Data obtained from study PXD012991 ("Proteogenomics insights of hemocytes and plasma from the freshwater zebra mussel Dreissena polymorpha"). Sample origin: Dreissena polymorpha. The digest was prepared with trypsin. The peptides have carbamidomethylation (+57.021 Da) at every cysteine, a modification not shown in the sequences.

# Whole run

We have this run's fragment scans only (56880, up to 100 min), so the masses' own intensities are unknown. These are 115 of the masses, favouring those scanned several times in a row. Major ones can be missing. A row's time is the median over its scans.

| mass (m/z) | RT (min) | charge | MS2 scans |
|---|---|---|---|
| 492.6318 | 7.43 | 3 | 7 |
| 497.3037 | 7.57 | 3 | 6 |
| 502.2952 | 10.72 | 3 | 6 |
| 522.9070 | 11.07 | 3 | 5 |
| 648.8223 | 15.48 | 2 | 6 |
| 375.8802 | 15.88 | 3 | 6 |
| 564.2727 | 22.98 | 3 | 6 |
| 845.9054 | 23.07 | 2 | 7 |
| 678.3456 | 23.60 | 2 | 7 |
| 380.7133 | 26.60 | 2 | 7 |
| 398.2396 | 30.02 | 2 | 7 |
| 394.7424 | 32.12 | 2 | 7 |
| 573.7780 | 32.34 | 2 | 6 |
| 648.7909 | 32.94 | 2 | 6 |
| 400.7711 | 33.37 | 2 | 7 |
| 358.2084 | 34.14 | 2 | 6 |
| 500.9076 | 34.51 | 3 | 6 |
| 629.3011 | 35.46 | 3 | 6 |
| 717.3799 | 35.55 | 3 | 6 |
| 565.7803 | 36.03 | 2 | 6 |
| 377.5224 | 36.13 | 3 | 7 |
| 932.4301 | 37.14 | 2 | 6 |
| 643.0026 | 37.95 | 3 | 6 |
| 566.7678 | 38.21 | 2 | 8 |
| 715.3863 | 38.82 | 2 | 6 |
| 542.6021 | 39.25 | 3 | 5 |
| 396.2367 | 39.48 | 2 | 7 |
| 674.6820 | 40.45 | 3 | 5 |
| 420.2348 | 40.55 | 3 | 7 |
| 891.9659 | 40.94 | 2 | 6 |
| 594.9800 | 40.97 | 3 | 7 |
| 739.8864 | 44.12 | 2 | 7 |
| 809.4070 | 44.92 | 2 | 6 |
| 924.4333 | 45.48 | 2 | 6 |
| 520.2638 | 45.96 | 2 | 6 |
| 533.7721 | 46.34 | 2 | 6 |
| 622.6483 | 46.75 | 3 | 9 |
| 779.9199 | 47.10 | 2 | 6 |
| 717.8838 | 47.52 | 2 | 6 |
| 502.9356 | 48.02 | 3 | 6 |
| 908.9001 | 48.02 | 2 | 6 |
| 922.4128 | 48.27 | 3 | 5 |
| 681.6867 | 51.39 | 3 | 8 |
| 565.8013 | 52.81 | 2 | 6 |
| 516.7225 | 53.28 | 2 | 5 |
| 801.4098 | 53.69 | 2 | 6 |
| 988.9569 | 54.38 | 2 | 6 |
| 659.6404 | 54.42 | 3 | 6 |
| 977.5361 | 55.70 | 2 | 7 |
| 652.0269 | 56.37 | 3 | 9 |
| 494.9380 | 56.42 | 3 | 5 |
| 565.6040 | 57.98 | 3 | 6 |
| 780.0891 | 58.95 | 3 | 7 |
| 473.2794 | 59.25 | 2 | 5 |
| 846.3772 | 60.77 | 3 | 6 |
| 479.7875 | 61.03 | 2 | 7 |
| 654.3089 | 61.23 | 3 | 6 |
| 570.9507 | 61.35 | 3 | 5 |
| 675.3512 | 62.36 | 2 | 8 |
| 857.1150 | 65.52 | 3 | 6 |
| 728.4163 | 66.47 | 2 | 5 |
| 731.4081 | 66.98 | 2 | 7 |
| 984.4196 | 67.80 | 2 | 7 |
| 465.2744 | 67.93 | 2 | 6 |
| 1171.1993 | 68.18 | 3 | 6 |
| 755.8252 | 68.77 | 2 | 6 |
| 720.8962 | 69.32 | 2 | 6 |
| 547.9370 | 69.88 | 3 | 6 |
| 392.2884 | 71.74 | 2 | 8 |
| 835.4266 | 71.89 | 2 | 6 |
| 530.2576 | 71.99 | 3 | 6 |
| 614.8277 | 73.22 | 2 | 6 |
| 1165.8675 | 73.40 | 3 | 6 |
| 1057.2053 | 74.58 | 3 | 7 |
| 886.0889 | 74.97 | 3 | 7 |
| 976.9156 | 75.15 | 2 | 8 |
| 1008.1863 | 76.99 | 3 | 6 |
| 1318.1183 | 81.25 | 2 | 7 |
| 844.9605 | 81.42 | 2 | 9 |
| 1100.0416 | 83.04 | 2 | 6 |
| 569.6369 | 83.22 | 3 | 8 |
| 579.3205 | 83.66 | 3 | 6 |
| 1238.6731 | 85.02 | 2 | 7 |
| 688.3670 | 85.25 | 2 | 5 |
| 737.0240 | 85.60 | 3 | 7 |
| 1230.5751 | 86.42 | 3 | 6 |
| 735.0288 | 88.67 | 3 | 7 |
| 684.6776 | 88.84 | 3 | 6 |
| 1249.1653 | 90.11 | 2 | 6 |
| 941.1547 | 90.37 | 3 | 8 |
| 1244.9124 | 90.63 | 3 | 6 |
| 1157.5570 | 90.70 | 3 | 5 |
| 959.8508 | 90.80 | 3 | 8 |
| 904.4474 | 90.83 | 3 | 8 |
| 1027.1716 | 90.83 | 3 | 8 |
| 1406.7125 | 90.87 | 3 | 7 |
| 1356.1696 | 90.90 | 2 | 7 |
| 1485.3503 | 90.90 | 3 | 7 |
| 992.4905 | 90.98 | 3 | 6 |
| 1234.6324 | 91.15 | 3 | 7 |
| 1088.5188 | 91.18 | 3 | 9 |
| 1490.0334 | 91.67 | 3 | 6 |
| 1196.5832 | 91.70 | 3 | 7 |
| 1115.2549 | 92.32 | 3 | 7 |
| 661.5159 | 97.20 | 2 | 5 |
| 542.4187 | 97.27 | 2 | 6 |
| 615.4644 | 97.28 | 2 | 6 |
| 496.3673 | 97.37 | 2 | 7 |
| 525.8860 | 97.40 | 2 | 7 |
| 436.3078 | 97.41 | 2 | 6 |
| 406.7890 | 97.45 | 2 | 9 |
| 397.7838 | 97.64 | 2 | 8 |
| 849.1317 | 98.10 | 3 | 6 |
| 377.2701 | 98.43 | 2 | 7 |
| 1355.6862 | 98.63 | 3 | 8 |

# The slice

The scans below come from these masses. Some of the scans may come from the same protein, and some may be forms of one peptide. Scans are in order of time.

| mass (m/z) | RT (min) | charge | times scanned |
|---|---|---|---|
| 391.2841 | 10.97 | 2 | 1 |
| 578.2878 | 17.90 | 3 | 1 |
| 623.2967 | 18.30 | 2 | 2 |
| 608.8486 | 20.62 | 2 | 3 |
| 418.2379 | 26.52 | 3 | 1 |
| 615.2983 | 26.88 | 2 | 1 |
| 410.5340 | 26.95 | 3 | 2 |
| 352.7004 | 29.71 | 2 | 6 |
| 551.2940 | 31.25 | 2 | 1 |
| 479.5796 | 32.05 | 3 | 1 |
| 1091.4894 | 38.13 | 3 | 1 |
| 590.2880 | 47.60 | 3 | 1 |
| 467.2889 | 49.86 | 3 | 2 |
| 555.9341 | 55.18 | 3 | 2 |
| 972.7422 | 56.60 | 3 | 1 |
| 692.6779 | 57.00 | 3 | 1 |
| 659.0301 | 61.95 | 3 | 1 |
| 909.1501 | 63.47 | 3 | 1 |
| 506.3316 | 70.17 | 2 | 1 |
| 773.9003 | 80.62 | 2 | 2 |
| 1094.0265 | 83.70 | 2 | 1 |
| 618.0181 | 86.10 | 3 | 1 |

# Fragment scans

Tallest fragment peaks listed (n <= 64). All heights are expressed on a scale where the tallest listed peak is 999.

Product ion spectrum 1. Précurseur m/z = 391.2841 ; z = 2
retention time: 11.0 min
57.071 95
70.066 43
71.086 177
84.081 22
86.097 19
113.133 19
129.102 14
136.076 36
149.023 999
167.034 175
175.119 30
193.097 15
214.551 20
Interpretation: none found

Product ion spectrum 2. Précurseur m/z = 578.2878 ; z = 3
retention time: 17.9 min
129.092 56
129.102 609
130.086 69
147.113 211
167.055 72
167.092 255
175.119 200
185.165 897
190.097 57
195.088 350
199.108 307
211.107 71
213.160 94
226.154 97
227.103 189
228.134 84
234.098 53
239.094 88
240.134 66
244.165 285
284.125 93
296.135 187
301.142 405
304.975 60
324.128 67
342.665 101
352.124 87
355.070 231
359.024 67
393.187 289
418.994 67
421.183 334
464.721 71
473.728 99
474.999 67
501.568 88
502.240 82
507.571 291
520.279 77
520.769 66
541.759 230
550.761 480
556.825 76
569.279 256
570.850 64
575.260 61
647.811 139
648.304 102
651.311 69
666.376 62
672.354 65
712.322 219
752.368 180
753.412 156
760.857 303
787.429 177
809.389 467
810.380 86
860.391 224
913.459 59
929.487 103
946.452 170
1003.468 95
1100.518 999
Interpretation: LVPEGHPGHGTGYQQR
Reliability: very high, 99%
From: UBX domain-containing protein 4 (DPMN_058112, A0A9D4C151)
Fragment matches: 167.09 (GH-CO internal) | 175.12 (y1+) | 185.17 (a2+) | 195.09 (GH internal) | 199.11 (PE-CO internal) | 213.16 (b2+) | 227.10 (PE internal) | 284.13 (PEG internal) | 296.14 (HGT internal) | 324.13 (EGH internal) | 421.18 (PEGH internal) | 464.72 (y8-H2O++) | 473.73 (y8++) | 502.24 (y9++) | 507.57 (y14+++) | 541.76 (y10-H2O++) | 550.76 (y10++) | 575.26 (PEGHPG internal) | 647.81 (y12++) | 651.31 (y5+) | 712.32 (y13++) | 752.37 (y6+) | 760.86 (y14++) | 809.39 (y7+) | 810.38 (y15++) | 946.45 (y8+) | 1003.47 (y9+) | 1100.52 (y10+)

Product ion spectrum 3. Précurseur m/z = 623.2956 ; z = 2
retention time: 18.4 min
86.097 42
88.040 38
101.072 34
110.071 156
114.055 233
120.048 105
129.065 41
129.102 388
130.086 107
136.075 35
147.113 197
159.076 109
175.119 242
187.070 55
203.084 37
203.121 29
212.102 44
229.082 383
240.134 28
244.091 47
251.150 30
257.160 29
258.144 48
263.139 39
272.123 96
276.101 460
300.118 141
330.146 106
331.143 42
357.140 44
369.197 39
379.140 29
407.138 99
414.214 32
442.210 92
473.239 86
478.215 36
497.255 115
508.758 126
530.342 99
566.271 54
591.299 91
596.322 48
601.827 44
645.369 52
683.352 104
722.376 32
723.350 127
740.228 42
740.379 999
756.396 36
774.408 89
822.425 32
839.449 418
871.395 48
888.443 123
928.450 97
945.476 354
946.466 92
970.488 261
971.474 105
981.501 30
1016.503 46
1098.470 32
Interpretation: AGM(+15.99)MVGSVQGHR
Reliability: very high, 99%
From: Cornifelin (DPMN_054668, A0A9D4CQT2)
Fragment matches: 101.07 (a2+) | 110.07 (Imm-H) | 129.07 (b2+) | 175.12 (y1+) | 212.10 (b3-CH4SO+) | 276.10 (b3+) | 369.20 (y3+) | 407.14 (b4+) | 442.21 (b5-CH4SO+) | 497.26 (y4+) | 596.32 (y5+) | 683.35 (y6+) | 722.38 (y7-H2O+) | 723.35 (y7-NH3+) | 740.38 (y7+) | 822.43 (y8-NH3+) | 839.45 (y8+) | 970.49 (y9+)

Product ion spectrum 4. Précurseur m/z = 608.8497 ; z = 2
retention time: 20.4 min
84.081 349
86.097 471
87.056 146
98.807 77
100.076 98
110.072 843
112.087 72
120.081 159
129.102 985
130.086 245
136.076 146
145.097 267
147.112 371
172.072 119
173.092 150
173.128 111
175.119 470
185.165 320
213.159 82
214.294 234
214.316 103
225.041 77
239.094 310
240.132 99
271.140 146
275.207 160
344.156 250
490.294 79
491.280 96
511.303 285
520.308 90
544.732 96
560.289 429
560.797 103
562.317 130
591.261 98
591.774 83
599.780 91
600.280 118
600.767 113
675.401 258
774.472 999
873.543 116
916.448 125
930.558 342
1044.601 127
Interpretation: ATNGVVLASEKK
Reliability: very high, 99%
From: Proteasome subunit alpha type (DPMN_075789, A0A9D3YL62)
Fragment matches: 84.08 (Imm-K-NH3) | 86.10 (Imm-L/I) | 87.06 (Imm-N) | 129.10 (y1-H2O+) | 130.09 (y1-NH3+) | 145.10 (a2+) | 147.11 (y1+) | 173.09 (b2+) | 271.14 (NGV internal) | 275.21 (y2+) | 344.16 (b4+) | 491.28 (y4+) | 562.32 (y5+) | 675.40 (y6+) | 774.47 (y7+) | 873.54 (y8+) | 930.56 (y9+) | 1044.60 (y10+)

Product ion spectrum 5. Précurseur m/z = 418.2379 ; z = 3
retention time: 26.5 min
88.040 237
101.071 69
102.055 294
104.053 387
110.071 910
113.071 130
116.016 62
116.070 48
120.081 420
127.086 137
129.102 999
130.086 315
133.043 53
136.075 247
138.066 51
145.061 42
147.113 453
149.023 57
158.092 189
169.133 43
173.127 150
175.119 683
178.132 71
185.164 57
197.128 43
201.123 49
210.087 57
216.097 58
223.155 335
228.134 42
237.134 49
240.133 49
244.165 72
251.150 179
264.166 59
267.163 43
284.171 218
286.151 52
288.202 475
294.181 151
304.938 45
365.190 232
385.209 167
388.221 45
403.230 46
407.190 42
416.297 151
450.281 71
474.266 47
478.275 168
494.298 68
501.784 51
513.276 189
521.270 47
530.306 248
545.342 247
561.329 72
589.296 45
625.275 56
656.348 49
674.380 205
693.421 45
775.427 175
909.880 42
Interpretation: HIGGLTEEKLR
Reliability: very high, 99%
From: 2'-phosphotransferase (DPMN_174376, A0A9D4III6)
Fragment matches: 102.06 (Imm-E) | 110.07 (Imm-H) | 158.09 (y1-NH3+) | 175.12 (y1+) | 223.16 (a2+) | 228.13 (IGG internal) | 251.15 (b2+) | 264.17 (y4-H2O++) | 288.20 (y2+) | 365.19 (b4+) | 388.22 (y6++) | 416.30 (y3+) | 450.28 (a5+) | 478.28 (b5+) | 501.78 (y9++) | 545.34 (y4+) | 674.38 (y5+) | 775.43 (y6+)

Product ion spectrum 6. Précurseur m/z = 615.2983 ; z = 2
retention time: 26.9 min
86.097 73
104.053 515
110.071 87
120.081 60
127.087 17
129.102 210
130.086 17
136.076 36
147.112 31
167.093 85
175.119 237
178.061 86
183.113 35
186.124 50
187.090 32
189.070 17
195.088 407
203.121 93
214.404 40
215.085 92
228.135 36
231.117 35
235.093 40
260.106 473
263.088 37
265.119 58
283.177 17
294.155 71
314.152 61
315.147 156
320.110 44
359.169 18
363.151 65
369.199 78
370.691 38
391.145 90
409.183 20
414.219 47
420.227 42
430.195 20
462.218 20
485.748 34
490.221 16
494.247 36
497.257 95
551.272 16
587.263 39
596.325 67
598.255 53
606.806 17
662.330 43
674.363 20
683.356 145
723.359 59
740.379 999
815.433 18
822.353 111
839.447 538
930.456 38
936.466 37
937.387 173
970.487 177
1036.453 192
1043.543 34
Relative to scan 3, the neutral mass is about 15.99 Da lighter. The peaks in common include that scan's y1+, y3+, y4+, y5+, y6+, y7+, y8+ and y9+. Shifted by that mass: that scan's b3+ to 260.11, b4+ to 391.15.
Interpretation: AGMMVGSVQGHR
Reliability: very high, 99%
From: Cornifelin (DPMN_054668, A0A9D4CQT2)
Fragment matches: 104.05 (Imm-M) | 110.07 (Imm-H) | 175.12 (y1+) | 189.07 (GM internal) | 203.12 (MV-CO internal) | 228.14 (VQ internal) | 231.12 (MV internal) | 235.09 (MM-CO internal) | 260.11 (b3+) | 263.09 (MM internal) | 320.11 (GMM internal) | 363.15 (a4+) | 369.20 (y3+) | 370.69 (y7++) | 391.15 (b4+) | 420.23 (y8++) | 485.75 (y9++) | 497.26 (y4+) | 551.27 (y10++) | 596.33 (y5+) | 683.36 (y6+) | 723.36 (y7-NH3+) | 740.38 (y7+) | 839.45 (y8+) | 970.49 (y9+)
Likely interfering peptide: GHVDCGMGLER (2+, m/z 615.77): 195.09 (b2+) | 294.16 (b3+) | 409.18 (b4+) | 662.33 (y6+) | 822.35 (y7+) | 937.39 (y8+) | 1036.45 (y9+)

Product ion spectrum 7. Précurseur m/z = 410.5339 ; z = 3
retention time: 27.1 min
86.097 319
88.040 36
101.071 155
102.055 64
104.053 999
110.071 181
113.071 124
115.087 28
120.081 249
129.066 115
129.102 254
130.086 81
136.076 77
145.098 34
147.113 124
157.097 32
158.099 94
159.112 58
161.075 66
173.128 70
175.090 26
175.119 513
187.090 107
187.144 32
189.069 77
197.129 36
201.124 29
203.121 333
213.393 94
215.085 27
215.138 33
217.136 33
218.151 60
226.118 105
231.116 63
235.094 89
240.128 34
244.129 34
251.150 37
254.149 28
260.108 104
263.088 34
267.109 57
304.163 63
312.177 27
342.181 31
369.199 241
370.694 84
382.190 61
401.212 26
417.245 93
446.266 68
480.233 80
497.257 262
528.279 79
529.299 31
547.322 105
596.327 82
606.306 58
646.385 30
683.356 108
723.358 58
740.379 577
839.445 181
Same neutral mass as scan 6, in a different charge state and at about the same time. Recurring here: scan 6's y1+, y3+, y4+, y5+, y6+, y7+, y7++ and y8+.
Interpretation: AGMMVGSVQGHR
Reliability: very high, 99%
From: Cornifelin (DPMN_054668, A0A9D4CQT2)
Fragment matches: 101.07 (a2+) | 104.05 (Imm-M) | 110.07 (Imm-H) | 129.07 (b2+) | 129.10 (VG-CO internal) | 157.10 (VG internal) | 161.08 (GM-CO internal) | 175.12 (y1+) | 189.07 (GM internal) | 203.12 (MV-CO internal) | 226.12 (VGS-H2O internal) | 231.12 (MV internal) | 235.09 (MM-CO internal) | 244.13 (VGS internal) | 260.11 (b3+) | 263.09 (MM internal) | 312.18 (y2+) | 342.18 (y6++) | 369.20 (y3+) | 370.69 (y7++) | 480.23 (y4-NH3+) | 497.26 (y4+) | 596.33 (y5+) | 683.36 (y6+) | 723.36 (y7-NH3+) | 740.38 (y7+) | 839.45 (y8+)

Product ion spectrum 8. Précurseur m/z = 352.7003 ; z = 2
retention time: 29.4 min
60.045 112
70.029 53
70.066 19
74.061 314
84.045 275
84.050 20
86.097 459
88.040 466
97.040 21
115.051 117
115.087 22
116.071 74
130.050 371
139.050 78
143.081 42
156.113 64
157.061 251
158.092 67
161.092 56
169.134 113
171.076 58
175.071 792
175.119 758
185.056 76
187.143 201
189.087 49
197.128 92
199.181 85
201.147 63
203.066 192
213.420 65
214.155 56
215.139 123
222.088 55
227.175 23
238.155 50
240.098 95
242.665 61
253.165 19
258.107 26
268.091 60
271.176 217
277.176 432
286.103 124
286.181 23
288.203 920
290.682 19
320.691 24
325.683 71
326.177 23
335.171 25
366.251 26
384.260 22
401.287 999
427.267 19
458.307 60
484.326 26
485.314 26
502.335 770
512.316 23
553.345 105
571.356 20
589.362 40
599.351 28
Interpretation: no reliable match

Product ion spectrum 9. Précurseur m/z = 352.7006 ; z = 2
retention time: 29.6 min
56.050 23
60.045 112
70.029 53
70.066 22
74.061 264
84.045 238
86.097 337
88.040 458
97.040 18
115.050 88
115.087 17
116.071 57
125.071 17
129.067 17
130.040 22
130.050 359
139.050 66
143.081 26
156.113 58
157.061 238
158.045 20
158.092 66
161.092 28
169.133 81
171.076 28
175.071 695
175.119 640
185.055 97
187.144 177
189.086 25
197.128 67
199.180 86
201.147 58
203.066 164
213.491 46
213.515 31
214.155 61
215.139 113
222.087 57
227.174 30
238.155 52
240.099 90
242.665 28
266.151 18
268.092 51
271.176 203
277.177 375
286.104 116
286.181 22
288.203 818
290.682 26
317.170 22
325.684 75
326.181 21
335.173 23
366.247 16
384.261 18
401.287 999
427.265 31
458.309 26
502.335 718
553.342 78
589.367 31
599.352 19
Interpretation: none found

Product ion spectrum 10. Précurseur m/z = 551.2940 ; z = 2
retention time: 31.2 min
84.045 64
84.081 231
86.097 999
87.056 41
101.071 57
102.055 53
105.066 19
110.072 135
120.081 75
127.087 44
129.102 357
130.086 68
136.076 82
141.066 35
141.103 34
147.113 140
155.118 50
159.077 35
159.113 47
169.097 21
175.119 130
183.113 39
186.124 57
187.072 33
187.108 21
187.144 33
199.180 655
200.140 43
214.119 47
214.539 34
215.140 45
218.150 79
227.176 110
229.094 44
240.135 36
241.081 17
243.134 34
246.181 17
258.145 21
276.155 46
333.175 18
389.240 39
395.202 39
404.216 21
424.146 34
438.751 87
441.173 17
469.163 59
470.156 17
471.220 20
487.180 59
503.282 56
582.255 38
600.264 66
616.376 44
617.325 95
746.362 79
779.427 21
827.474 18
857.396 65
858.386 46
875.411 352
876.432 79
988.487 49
Interpretation: LIEENNIEK
Reliability: very high, 99%
From: Inositol polyphosphate-related phosphatase domain-containing protein (DPMN_012934, A0A9D4N6F7)
Fragment matches: 84.05 (Imm-E-H2O) | 84.08 (Imm-K-NH3) | 86.10 (Imm-L/I) | 87.06 (Imm-N) | 102.06 (Imm-E) | 129.10 (y1-H2O+) | 130.09 (y1-NH3+) | 147.11 (y1+) | 199.18 (a2+) | 215.14 (IE-CO internal) | 227.18 (b2+) | 229.09 (NN internal) | 243.13 (IE internal) | 258.15 (y2-H2O+) | 276.16 (y2+) | 389.24 (y3+) | 471.22 (ENNI internal) | 487.18 (EENN internal) | 503.28 (y4+) | 617.33 (y5+) | 746.36 (y6+) | 857.40 (y7-H2O+) | 858.39 (y7-NH3+) | 875.41 (y7+) | 988.49 (y8+)

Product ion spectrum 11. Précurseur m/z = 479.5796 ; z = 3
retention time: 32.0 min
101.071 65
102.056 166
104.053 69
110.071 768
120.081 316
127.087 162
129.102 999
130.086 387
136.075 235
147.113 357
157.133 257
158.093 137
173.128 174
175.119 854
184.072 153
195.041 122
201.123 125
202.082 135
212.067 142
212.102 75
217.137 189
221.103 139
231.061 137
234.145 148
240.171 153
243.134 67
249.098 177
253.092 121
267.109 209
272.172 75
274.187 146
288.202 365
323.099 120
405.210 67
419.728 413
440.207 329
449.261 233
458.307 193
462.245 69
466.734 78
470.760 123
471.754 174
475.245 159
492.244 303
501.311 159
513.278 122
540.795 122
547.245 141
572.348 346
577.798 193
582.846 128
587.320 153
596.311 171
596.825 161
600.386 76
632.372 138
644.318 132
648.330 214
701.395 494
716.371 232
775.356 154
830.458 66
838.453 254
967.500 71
Interpretation: NNQLEHENGILR
Reliability: very high, 99%
From: Uncharacterized protein (DPMN_140126, A0A9D4G744)
Fragment matches: 101.07 (Imm-Q) | 102.06 (Imm-E) | 110.07 (Imm-H) | 158.09 (y1-NH3+) | 175.12 (y1+) | 212.07 (b2-NH3+) | 288.20 (y2+) | 419.73 (y7++) | 458.31 (y4+) | 475.25 (y8-H2O++) | 540.80 (y9++) | 572.35 (y5+) | 596.31 (y10-NH3++) | 701.40 (y6+) | 838.45 (y7+) | 967.50 (y8+)

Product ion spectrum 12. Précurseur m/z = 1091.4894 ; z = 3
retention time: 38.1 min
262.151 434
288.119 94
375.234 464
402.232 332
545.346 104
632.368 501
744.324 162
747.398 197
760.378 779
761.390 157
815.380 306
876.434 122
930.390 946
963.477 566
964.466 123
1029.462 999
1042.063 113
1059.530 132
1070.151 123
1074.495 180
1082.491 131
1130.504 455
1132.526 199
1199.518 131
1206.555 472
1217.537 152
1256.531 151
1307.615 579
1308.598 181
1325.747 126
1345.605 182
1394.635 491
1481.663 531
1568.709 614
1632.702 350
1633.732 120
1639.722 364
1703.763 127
Interpretation: SNQREEADVTSQSAEASSSTDQSEDSGIISR via the M+1 peak
Reliability: very high, 99%
From: UBX domain-containing protein 4 (DPMN_058112, A0A9D4C151)
Fragment matches: 262.15 (y2+) | 288.12 (SAE internal) | 375.23 (y3+) | 545.35 (y5+) | 632.37 (y6+) | 744.32 (b6+) | 747.40 (y7+) | 815.38 (b7+) | 876.43 (y8+) | 930.39 (b8+) | 963.48 (y9+) | 1029.46 (b9+) | 1074.50 (y10-NH3+) | 1130.50 (b10+) | 1199.52 (b11-H2O+) | 1206.56 (y11+) | 1217.54 (b11+) | 1307.62 (y12+) | 1345.61 (b12+) | 1394.64 (y13+) | 1481.66 (y14+) | 1568.71 (y15+) | 1632.70 (b15+) | 1639.72 (y16+) | 1703.76 (b16+)

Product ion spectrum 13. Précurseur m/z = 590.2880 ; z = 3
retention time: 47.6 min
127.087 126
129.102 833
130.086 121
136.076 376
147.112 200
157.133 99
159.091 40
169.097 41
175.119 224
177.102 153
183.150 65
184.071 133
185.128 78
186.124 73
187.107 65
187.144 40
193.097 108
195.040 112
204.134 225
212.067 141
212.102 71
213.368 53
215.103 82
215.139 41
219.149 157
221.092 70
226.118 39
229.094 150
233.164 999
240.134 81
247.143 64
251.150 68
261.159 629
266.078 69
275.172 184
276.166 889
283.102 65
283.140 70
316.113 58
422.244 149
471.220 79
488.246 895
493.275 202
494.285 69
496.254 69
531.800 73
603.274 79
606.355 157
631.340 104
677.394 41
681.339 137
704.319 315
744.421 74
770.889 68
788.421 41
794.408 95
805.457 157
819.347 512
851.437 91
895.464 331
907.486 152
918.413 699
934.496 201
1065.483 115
Interpretation: NNAEDYKEGAALAFAGK
Reliability: very high, 99%
From: Inositol polyphosphate-related phosphatase domain-containing protein (DPMN_012934, A0A9D4N6F7)
Fragment matches: 129.10 (y1-H2O+) | 130.09 (y1-NH3+) | 136.08 (Imm-Y) | 147.11 (y1+) | 186.12 (y2-H2O+) | 187.11 (y2-NH3+) | 204.13 (y2+) | 212.07 (b2-NH3+) | 229.09 (b2+) | 247.14 (y5++) | 275.17 (y3+) | 283.10 (b3-NH3+) | 316.11 (AED internal) | 422.24 (y4+) | 493.28 (y5+) | 531.80 (y11++) | 606.36 (y6+) | 677.39 (y7+) | 770.89 (y15++) | 788.42 (y9-NH3+) | 805.46 (y9+) | 934.50 (y10+)

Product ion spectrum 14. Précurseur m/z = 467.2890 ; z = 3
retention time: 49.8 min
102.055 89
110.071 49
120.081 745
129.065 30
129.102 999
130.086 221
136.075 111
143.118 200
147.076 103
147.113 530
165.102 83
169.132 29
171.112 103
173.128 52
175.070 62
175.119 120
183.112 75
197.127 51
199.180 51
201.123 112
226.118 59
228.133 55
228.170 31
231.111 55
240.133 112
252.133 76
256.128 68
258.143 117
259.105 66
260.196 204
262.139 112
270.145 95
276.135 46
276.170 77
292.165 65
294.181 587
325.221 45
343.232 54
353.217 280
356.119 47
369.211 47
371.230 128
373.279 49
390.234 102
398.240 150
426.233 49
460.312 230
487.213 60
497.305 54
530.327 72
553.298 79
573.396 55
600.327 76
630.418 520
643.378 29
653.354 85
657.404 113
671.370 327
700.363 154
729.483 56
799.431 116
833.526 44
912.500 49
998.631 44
Interpretation: SSVKPTAVGISLIK
Reliability: very high, 99%
From: Glycerol-3-phosphate dehydrogenase [NAD(+)] (DPMN_078479, A0A9D4BQ97)
Fragment matches: 129.10 (y1-H2O+) | 130.09 (y1-NH3+) | 147.08 (a2+) | 147.11 (y1+) | 175.07 (b2+) | 228.13 (AVG internal) | 240.13 (GIS-H2O internal) | 252.13 (PTA-H2O internal) | 256.13 (b3-H2O+) | 258.14 (GIS internal) | 260.20 (y2+) | 270.15 (PTA internal) | 325.22 (VKP internal) | 369.21 (PTAV internal) | 371.23 (GISL internal) | 373.28 (y3+) | 398.24 (KPTA internal) | 426.23 (PTAVG internal) | 460.31 (y4+) | 573.40 (y5+) | 630.42 (y6+) | 643.38 (a7+) | 653.35 (b7-H2O+) | 671.37 (b7+) | 729.48 (y7+) | 998.63 (y10+)

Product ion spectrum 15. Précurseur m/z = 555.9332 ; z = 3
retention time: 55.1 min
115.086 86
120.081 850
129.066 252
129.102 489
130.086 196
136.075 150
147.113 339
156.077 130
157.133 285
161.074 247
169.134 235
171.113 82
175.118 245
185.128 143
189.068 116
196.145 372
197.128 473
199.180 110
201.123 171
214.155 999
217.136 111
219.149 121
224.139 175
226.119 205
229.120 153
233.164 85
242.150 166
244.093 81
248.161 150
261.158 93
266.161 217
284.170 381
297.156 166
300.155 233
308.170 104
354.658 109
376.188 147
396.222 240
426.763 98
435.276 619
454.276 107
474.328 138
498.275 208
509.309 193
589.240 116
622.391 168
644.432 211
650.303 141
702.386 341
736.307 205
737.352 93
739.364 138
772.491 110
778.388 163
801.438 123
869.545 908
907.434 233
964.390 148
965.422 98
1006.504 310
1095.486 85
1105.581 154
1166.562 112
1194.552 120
Interpretation: GMEDRFPMFTAVHK
Reliability: very high, 99%
From: Glycerol-3-phosphate dehydrogenase [NAD(+)] (DPMN_078479, A0A9D4BQ97)
Fragment matches: 120.08 (Imm-F) | 129.10 (y1-H2O+) | 130.09 (y1-NH3+) | 147.11 (y1+) | 161.07 (a2+) | 189.07 (b2+) | 266.16 (y2-H2O+) | 284.17 (y2+) | 308.17 (AVH internal) | 454.28 (y4+) | 589.24 (b5+) | 702.39 (y6+) | 736.31 (b6+) | 739.36 (y12++) | 964.39 (b8+)

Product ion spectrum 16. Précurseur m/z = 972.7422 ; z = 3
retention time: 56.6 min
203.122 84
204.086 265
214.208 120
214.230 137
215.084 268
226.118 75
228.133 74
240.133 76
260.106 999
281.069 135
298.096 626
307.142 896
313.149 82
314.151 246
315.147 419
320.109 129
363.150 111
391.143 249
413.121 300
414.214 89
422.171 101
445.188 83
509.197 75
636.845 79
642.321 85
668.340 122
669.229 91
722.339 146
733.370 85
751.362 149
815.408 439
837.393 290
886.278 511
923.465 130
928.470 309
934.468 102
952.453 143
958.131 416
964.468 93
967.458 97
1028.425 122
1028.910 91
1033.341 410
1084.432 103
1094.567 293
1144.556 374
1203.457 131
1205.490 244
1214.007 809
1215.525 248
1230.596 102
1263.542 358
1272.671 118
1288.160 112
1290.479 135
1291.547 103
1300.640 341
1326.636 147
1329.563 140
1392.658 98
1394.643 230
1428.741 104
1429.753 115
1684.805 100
Against scan 6, this peptide measures about 1686.62 Da heavier. The peaks in common include that scan's b3+ and b4+. Shifted by that mass, divided by the ion's charge: scan 6's y7++ to 1214.01 (y21++ here), y8++ to 1263.54 (y22++ here).
Interpretation: AGMMVGSVQGHRDWNSGLFGCCSDCK
Reliability: high, 90%
From: Cornifelin (DPMN_054668, A0A9D4CQT2)
Fragment matches: 260.11 (b3+) | 307.14 (y2+) | 320.11 (GMM internal) | 363.15 (a4+) | 391.14 (b4+) | 422.17 (y3+) | 509.20 (y4+) | 669.23 (y5+) | 886.28 (y7+) | 1028.43 (y17++) | 1033.34 (y8+) | 1203.46 (y10+) | 1205.49 (y21-NH3++) | 1214.01 (y21++) | 1263.54 (y22++) | 1290.48 (y11+)

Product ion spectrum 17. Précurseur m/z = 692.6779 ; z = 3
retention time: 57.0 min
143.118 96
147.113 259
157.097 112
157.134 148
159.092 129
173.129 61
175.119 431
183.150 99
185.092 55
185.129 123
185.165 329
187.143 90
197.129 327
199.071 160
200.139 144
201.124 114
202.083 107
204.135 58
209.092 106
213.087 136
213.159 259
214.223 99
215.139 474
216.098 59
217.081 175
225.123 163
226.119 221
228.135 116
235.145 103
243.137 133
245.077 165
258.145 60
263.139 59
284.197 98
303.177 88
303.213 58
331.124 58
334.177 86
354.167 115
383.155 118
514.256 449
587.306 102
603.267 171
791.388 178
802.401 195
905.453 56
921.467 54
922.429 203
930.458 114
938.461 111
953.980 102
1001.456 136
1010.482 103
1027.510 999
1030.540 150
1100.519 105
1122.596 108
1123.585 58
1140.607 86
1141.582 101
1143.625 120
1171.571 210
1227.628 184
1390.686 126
Interpretation: EIESNIYSLPQNTFHQR
Reliability: very high, 99%
From: SH2 domain-containing protein (DPMN_098652, A0A9D4LCI7)
Fragment matches: 175.12 (y1+) | 215.14 (a2+) | 225.12 (b2-H2O+) | 243.14 (b2+) | 303.18 (y2+) | 331.12 (ESN internal) | 354.17 (b3-H2O+) | 514.26 (y8++) | 587.31 (y4+) | 802.40 (y6+) | 930.46 (y7+) | 1010.48 (y8-NH3+) | 1027.51 (y8+) | 1122.60 (y9-H2O+) | 1123.59 (y9-NH3+) | 1140.61 (y9+) | 1227.63 (y10+) | 1390.69 (y11+)

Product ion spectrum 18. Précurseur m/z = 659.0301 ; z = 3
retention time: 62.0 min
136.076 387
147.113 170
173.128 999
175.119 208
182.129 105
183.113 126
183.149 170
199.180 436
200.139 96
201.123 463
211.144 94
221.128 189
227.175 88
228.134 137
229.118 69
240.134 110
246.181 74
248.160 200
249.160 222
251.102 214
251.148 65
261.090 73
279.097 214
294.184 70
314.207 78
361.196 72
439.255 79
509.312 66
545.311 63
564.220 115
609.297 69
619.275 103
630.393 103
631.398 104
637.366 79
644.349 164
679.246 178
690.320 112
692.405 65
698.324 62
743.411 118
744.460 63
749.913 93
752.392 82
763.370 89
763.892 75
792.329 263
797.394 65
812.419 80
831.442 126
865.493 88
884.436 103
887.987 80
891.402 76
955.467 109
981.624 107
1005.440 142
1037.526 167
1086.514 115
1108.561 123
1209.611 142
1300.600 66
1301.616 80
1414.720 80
Interpretation: SILYDDSSIHKIELITK
Reliability: high, 90%
From: Proteasome subunit alpha type (DPMN_075789, A0A9D3YL62)
Fragment matches: 136.08 (Imm-Y) | 147.11 (y1+) | 173.13 (a2+) | 183.11 (b2-H2O+) | 201.12 (b2+) | 248.16 (y2+) | 314.21 (b3+) | 692.41 (y12++) | 749.91 (y13++) | 831.44 (y14++) | 887.99 (y15++) | 981.62 (y8+)
Likely interfering peptide: LIDYMETAGDIDQSKFK (3+, m/z 658.66): 227.18 (b2+) | 294.18 (y2+) | 509.31 (y4+) | 637.37 (y5+) | 752.39 (y6+) | 1037.53 (y9+) | 1108.56 (y10+) | 1209.61 (y11+)

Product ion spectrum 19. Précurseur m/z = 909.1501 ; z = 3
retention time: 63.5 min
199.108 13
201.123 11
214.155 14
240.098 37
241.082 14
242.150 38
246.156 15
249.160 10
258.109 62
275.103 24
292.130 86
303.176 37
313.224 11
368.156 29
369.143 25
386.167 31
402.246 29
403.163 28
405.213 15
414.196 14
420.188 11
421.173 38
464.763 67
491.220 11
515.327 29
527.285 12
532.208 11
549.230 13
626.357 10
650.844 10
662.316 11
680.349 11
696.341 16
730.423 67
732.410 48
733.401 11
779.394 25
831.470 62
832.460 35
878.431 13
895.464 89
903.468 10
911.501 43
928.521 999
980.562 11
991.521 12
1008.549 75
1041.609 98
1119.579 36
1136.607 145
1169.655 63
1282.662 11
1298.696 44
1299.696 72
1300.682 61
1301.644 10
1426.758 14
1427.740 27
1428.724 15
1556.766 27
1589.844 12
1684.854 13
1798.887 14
Interpretation: KLAQQYYLQYQEQIPTSQLVQR
Reliability: very high, 99%
From: Proteasome subunit alpha type (DPMN_075789, A0A9D3YL62)
Fragment matches: 199.11 (PT internal) | 214.16 (LQ-CO internal) | 240.10 (QE-H2O internal) | 242.15 (LQ internal) | 258.11 (QE internal) | 292.13 (QY internal) | 303.18 (y2+) | 313.22 (b3+) | 368.16 (QEQ-H2O internal) | 386.17 (QEQ internal) | 402.25 (y3+) | 403.16 (YQE-H2O internal) | 405.21 (YLQ internal) | 414.20 (PTSQ internal) | 420.19 (QQY internal) | 421.17 (YQE internal) | 464.76 (y8++) | 515.33 (y4+) | 527.29 (PTSQL internal) | 549.23 (QYQE internal) | 626.36 (y5-NH3+) | 730.42 (y6+) | 732.41 (b6+) | 831.47 (y7+) | 878.43 (b7-NH3+) | 895.46 (b7+) | 903.47 (parent-NH3+++) | 911.50 (y8-NH3+) | 928.52 (y8+) | 980.56 (a8+) | 991.52 (b8-NH3+) | 1008.55 (b8+) | 1041.61 (y9+) | 1119.58 (b9-NH3+) | 1136.61 (b9+) | 1169.66 (y10+) | 1282.66 (b10-NH3+) | 1298.70 (y11+) | 1299.70 (b10+) | 1426.76 (y12+) | 1427.74 (b11+) | 1556.77 (b12+) | 1589.84 (y13+) | 1684.85 (b13+)

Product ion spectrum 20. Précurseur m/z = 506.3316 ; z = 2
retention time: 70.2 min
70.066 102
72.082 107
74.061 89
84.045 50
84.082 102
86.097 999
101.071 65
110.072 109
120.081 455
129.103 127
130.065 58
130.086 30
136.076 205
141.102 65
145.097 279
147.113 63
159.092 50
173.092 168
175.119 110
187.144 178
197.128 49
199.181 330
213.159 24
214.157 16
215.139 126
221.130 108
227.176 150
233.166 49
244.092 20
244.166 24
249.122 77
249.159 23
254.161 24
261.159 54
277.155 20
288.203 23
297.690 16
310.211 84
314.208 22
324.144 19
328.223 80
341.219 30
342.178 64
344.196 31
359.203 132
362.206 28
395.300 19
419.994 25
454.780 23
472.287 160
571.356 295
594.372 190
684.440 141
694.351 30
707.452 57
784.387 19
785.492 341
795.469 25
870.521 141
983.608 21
Interpretation: LLTLVLPSR
Reliability: very high, 99%
From: UBX domain-containing protein 4 (DPMN_058112, A0A9D4C151)
Fragment matches: 70.07 (Imm-P) | 72.08 (Imm-V) | 74.06 (Imm-T) | 86.10 (Imm-L/I) | 175.12 (y1+) | 187.14 (LT-CO internal) | 197.13 (LT-H2O internal) | 199.18 (a2+) | 213.16 (LV internal) | 215.14 (LT internal) | 227.18 (b2+) | 310.21 (b3-H2O+) | 314.21 (TLV internal) | 328.22 (b3+) | 342.18 (y3-NH3+) | 359.20 (y3+) | 472.29 (y4+) | 571.36 (y5+) | 684.44 (y6+) | 785.49 (y7+)

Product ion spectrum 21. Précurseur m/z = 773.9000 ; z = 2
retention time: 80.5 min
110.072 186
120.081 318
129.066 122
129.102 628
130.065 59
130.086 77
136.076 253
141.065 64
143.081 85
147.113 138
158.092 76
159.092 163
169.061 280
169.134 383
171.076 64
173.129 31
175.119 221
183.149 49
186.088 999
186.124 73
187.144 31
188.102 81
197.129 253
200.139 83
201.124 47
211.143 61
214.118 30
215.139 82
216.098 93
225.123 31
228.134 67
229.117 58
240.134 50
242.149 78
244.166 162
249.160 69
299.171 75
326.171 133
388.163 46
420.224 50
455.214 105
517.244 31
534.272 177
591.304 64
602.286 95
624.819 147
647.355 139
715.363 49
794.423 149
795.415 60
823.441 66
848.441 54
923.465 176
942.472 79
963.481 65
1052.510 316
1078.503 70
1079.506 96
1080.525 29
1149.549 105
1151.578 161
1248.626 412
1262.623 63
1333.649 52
Interpretation: GQLPVEEFINCLK
Reliability: very high, 99%
From: Glycerol-3-phosphate dehydrogenase [NAD(+)] (DPMN_078479, A0A9D4BQ97)
Fragment matches: 120.08 (Imm-F) | 129.10 (y1-H2O+) | 130.09 (y1-NH3+) | 147.11 (y1+) | 158.09 (a2+) | 169.06 (b2-NH3+) | 169.13 (PV-CO internal) | 183.15 (LP-CO internal) | 186.09 (b2+) | 197.13 (PV internal) | 200.14 (IN-CO internal) | 201.12 (VE-CO internal) | 211.14 (LP internal) | 228.13 (IN internal) | 229.12 (VE internal) | 242.15 (QL internal) | 299.17 (b3+) | 326.17 (PVE internal) | 388.16 (INC internal) | 420.22 (y3+) | 455.21 (PVEE internal) | 517.24 (y4-NH3+) | 534.27 (y4+) | 602.29 (PVEEF internal) | 624.82 (y10++) | 647.36 (y5+) | 715.36 (PVEEFI internal) | 794.42 (y6+) | 923.47 (y7+) | 1052.51 (y8+) | 1151.58 (y9+) | 1248.63 (y10+)

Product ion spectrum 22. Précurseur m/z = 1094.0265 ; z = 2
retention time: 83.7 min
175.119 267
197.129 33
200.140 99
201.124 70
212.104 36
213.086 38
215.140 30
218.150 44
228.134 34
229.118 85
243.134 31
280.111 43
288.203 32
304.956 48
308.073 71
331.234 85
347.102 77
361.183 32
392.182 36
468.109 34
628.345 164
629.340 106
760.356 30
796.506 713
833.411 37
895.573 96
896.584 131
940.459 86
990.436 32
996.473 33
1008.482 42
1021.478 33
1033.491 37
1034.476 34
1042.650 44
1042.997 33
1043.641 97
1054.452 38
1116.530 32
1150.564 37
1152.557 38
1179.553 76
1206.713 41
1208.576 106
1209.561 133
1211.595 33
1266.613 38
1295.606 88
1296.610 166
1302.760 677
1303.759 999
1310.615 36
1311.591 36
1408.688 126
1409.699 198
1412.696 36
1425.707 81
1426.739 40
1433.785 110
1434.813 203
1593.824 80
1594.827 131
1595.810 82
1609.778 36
Interpretation: VGECM(+15.99)CMPYFVPGGLLALR via the M+1 peak
Reliability: high, 90%
From: Cornifelin (DPMN_054668, A0A9D4CQT2)
Fragment matches: 175.12 (y1+) | 212.10 (PGG internal) | 228.13 (GGL internal) | 288.20 (y2+) | 347.10 (GEC internal) | 796.51 (y8+) | 895.57 (y9+) | 896.58 (y9+ iso1) | 1042.65 (y10+) | 1302.76 (y12+) | 1303.76 (y12+ iso1) | 1593.82 (y14+) | 1594.83 (y14+ iso1)

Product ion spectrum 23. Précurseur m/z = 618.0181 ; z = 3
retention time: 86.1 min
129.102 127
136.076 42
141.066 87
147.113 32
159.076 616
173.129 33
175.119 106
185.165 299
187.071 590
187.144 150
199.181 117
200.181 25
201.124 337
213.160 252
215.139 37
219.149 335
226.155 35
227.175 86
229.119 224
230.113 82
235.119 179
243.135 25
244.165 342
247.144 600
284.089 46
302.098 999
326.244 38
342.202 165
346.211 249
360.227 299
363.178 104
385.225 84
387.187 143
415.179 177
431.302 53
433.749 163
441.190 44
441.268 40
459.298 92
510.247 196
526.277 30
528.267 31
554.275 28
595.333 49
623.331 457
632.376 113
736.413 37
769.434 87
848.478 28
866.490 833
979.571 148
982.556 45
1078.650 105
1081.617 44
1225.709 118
Interpretation: DADILVFVIPHQFLPK
Reliability: very high, 99%
From: Glycerol-3-phosphate dehydrogenase [NAD(+)] (DPMN_078479, A0A9D4BQ97)
Fragment matches: 129.10 (y1-H2O+) | 147.11 (y1+) | 159.08 (a2+) | 185.17 (LV-CO internal) | 187.07 (b2+) | 199.18 (IL-CO internal) | 201.12 (DI-CO internal) | 213.16 (LV internal) | 219.15 (VF-CO internal) | 226.16 (y2-H2O+) | 227.18 (IL internal) | 229.12 (DI internal) | 235.12 (PH internal) | 244.17 (y2+) | 247.14 (VF internal) | 284.09 (b3-H2O+) | 302.10 (b3+) | 326.24 (ILV internal) | 342.20 (DIL internal) | 346.21 (VFV internal) | 360.23 (LVF internal) | 363.18 (PHQ internal) | 385.23 (y6++) | 387.19 (a4+) | 415.18 (b4+) | 433.75 (y7++) | 441.27 (DILV internal) | 459.30 (LVFV internal) | 510.25 (PHQF internal) | 526.28 (HQFL internal) | 528.27 (b5+) | 623.33 (PHQFL internal) | 632.38 (y5+) | 769.43 (y6+) | 866.49 (y7+) | 979.57 (y8+) | 1078.65 (y9+) | 1225.71 (y10+)

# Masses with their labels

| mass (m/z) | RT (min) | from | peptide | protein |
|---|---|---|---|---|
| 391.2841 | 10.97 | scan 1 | unassigned | - |
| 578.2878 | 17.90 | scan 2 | LVPEGHPGHGTGYQQR | UBX domain-containing protein 4 (A0A9D4C151) |
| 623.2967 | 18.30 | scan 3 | AGM(+15.99)MVGSVQGHR | Cornifelin (A0A9D4CQT2) |
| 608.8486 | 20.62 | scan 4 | ATNGVVLASEKK | Proteasome subunit alpha type (A0A9D3YL62) |
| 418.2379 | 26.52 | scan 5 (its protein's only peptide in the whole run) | HIGGLTEEKLR | 2'-phosphotransferase (A0A9D4III6) (rests on one peptide) |
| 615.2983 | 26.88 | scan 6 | AGMMVGSVQGHR | Cornifelin (A0A9D4CQT2) |
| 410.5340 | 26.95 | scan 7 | AGMMVGSVQGHR | Cornifelin (A0A9D4CQT2) |
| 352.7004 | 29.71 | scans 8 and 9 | unassigned | - |
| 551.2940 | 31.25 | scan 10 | LIEENNIEK | Inositol polyphosphate-related phosphatase domain-containing protein (A0A9D4N6F7) |
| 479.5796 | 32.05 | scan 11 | NNQLEHENGILR | Uncharacterized protein (A0A9D4G744) |
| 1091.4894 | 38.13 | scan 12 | SNQREEADVTSQSAEASSSTDQSEDSGIISR via the M+1 peak | UBX domain-containing protein 4 (A0A9D4C151) |
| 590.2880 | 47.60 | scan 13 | NNAEDYKEGAALAFAGK | Inositol polyphosphate-related phosphatase domain-containing protein (A0A9D4N6F7) |
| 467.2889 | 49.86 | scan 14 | SSVKPTAVGISLIK | Glycerol-3-phosphate dehydrogenase [NAD(+)] (A0A9D4BQ97) |
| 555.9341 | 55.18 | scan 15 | GMEDRFPMFTAVHK | Glycerol-3-phosphate dehydrogenase [NAD(+)] (A0A9D4BQ97) |
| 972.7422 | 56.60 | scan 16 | AGMMVGSVQGHRDWNSGLFGCCSDCK | Cornifelin (A0A9D4CQT2) |
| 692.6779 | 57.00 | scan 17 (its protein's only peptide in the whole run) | EIESNIYSLPQNTFHQR | SH2 domain-containing protein (A0A9D4LCI7) (rests on one peptide) |
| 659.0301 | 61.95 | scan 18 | SILYDDSSIHKIELITK | Proteasome subunit alpha type (A0A9D3YL62) |
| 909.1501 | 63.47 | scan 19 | KLAQQYYLQYQEQIPTSQLVQR | Proteasome subunit alpha type (A0A9D3YL62) |
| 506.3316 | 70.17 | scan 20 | LLTLVLPSR | UBX domain-containing protein 4 (A0A9D4C151) |
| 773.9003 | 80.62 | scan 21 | GQLPVEEFINCLK | Glycerol-3-phosphate dehydrogenase [NAD(+)] (A0A9D4BQ97) |
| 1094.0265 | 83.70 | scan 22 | VGECM(+15.99)CMPYFVPGGLLALR via the M+1 peak | Cornifelin (A0A9D4CQT2) |
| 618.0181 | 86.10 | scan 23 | DADILVFVIPHQFLPK | Glycerol-3-phosphate dehydrogenase [NAD(+)] (A0A9D4BQ97) |

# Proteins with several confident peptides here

- Scans 2, 12 and 20: 3 peptides of UBX domain-containing protein 4 (DPMN_058112, A0A9D4C151). These scans cover residues 101-131, 434-449 and 751-759 of its 947 residues.
- Scans 3, 6, 7, 16 and 22: 3 peptides of Cornifelin (DPMN_054668, A0A9D4CQT2). These scans cover residues 12-37 and 57-75 of its 115 residues.
- Scans 4, 18 and 19: 3 peptides of Proteasome subunit alpha type (DPMN_075789, A0A9D3YL62). These scans cover residues 39-50, 53-69 and 91-112 of its 235 residues.
- Scans 10 and 13: 2 peptides of Inositol polyphosphate-related phosphatase domain-containing protein (DPMN_012934, A0A9D4N6F7). These scans cover residues 212-220 and 403-419 of its 451 residues.
- Scans 14, 15, 21 and 23: 4 peptides of Glycerol-3-phosphate dehydrogenase [NAD(+)] (DPMN_078479, A0A9D4BQ97). These scans cover residues 86-101, 108-121, 315-328 and 332-344 of its 350 residues.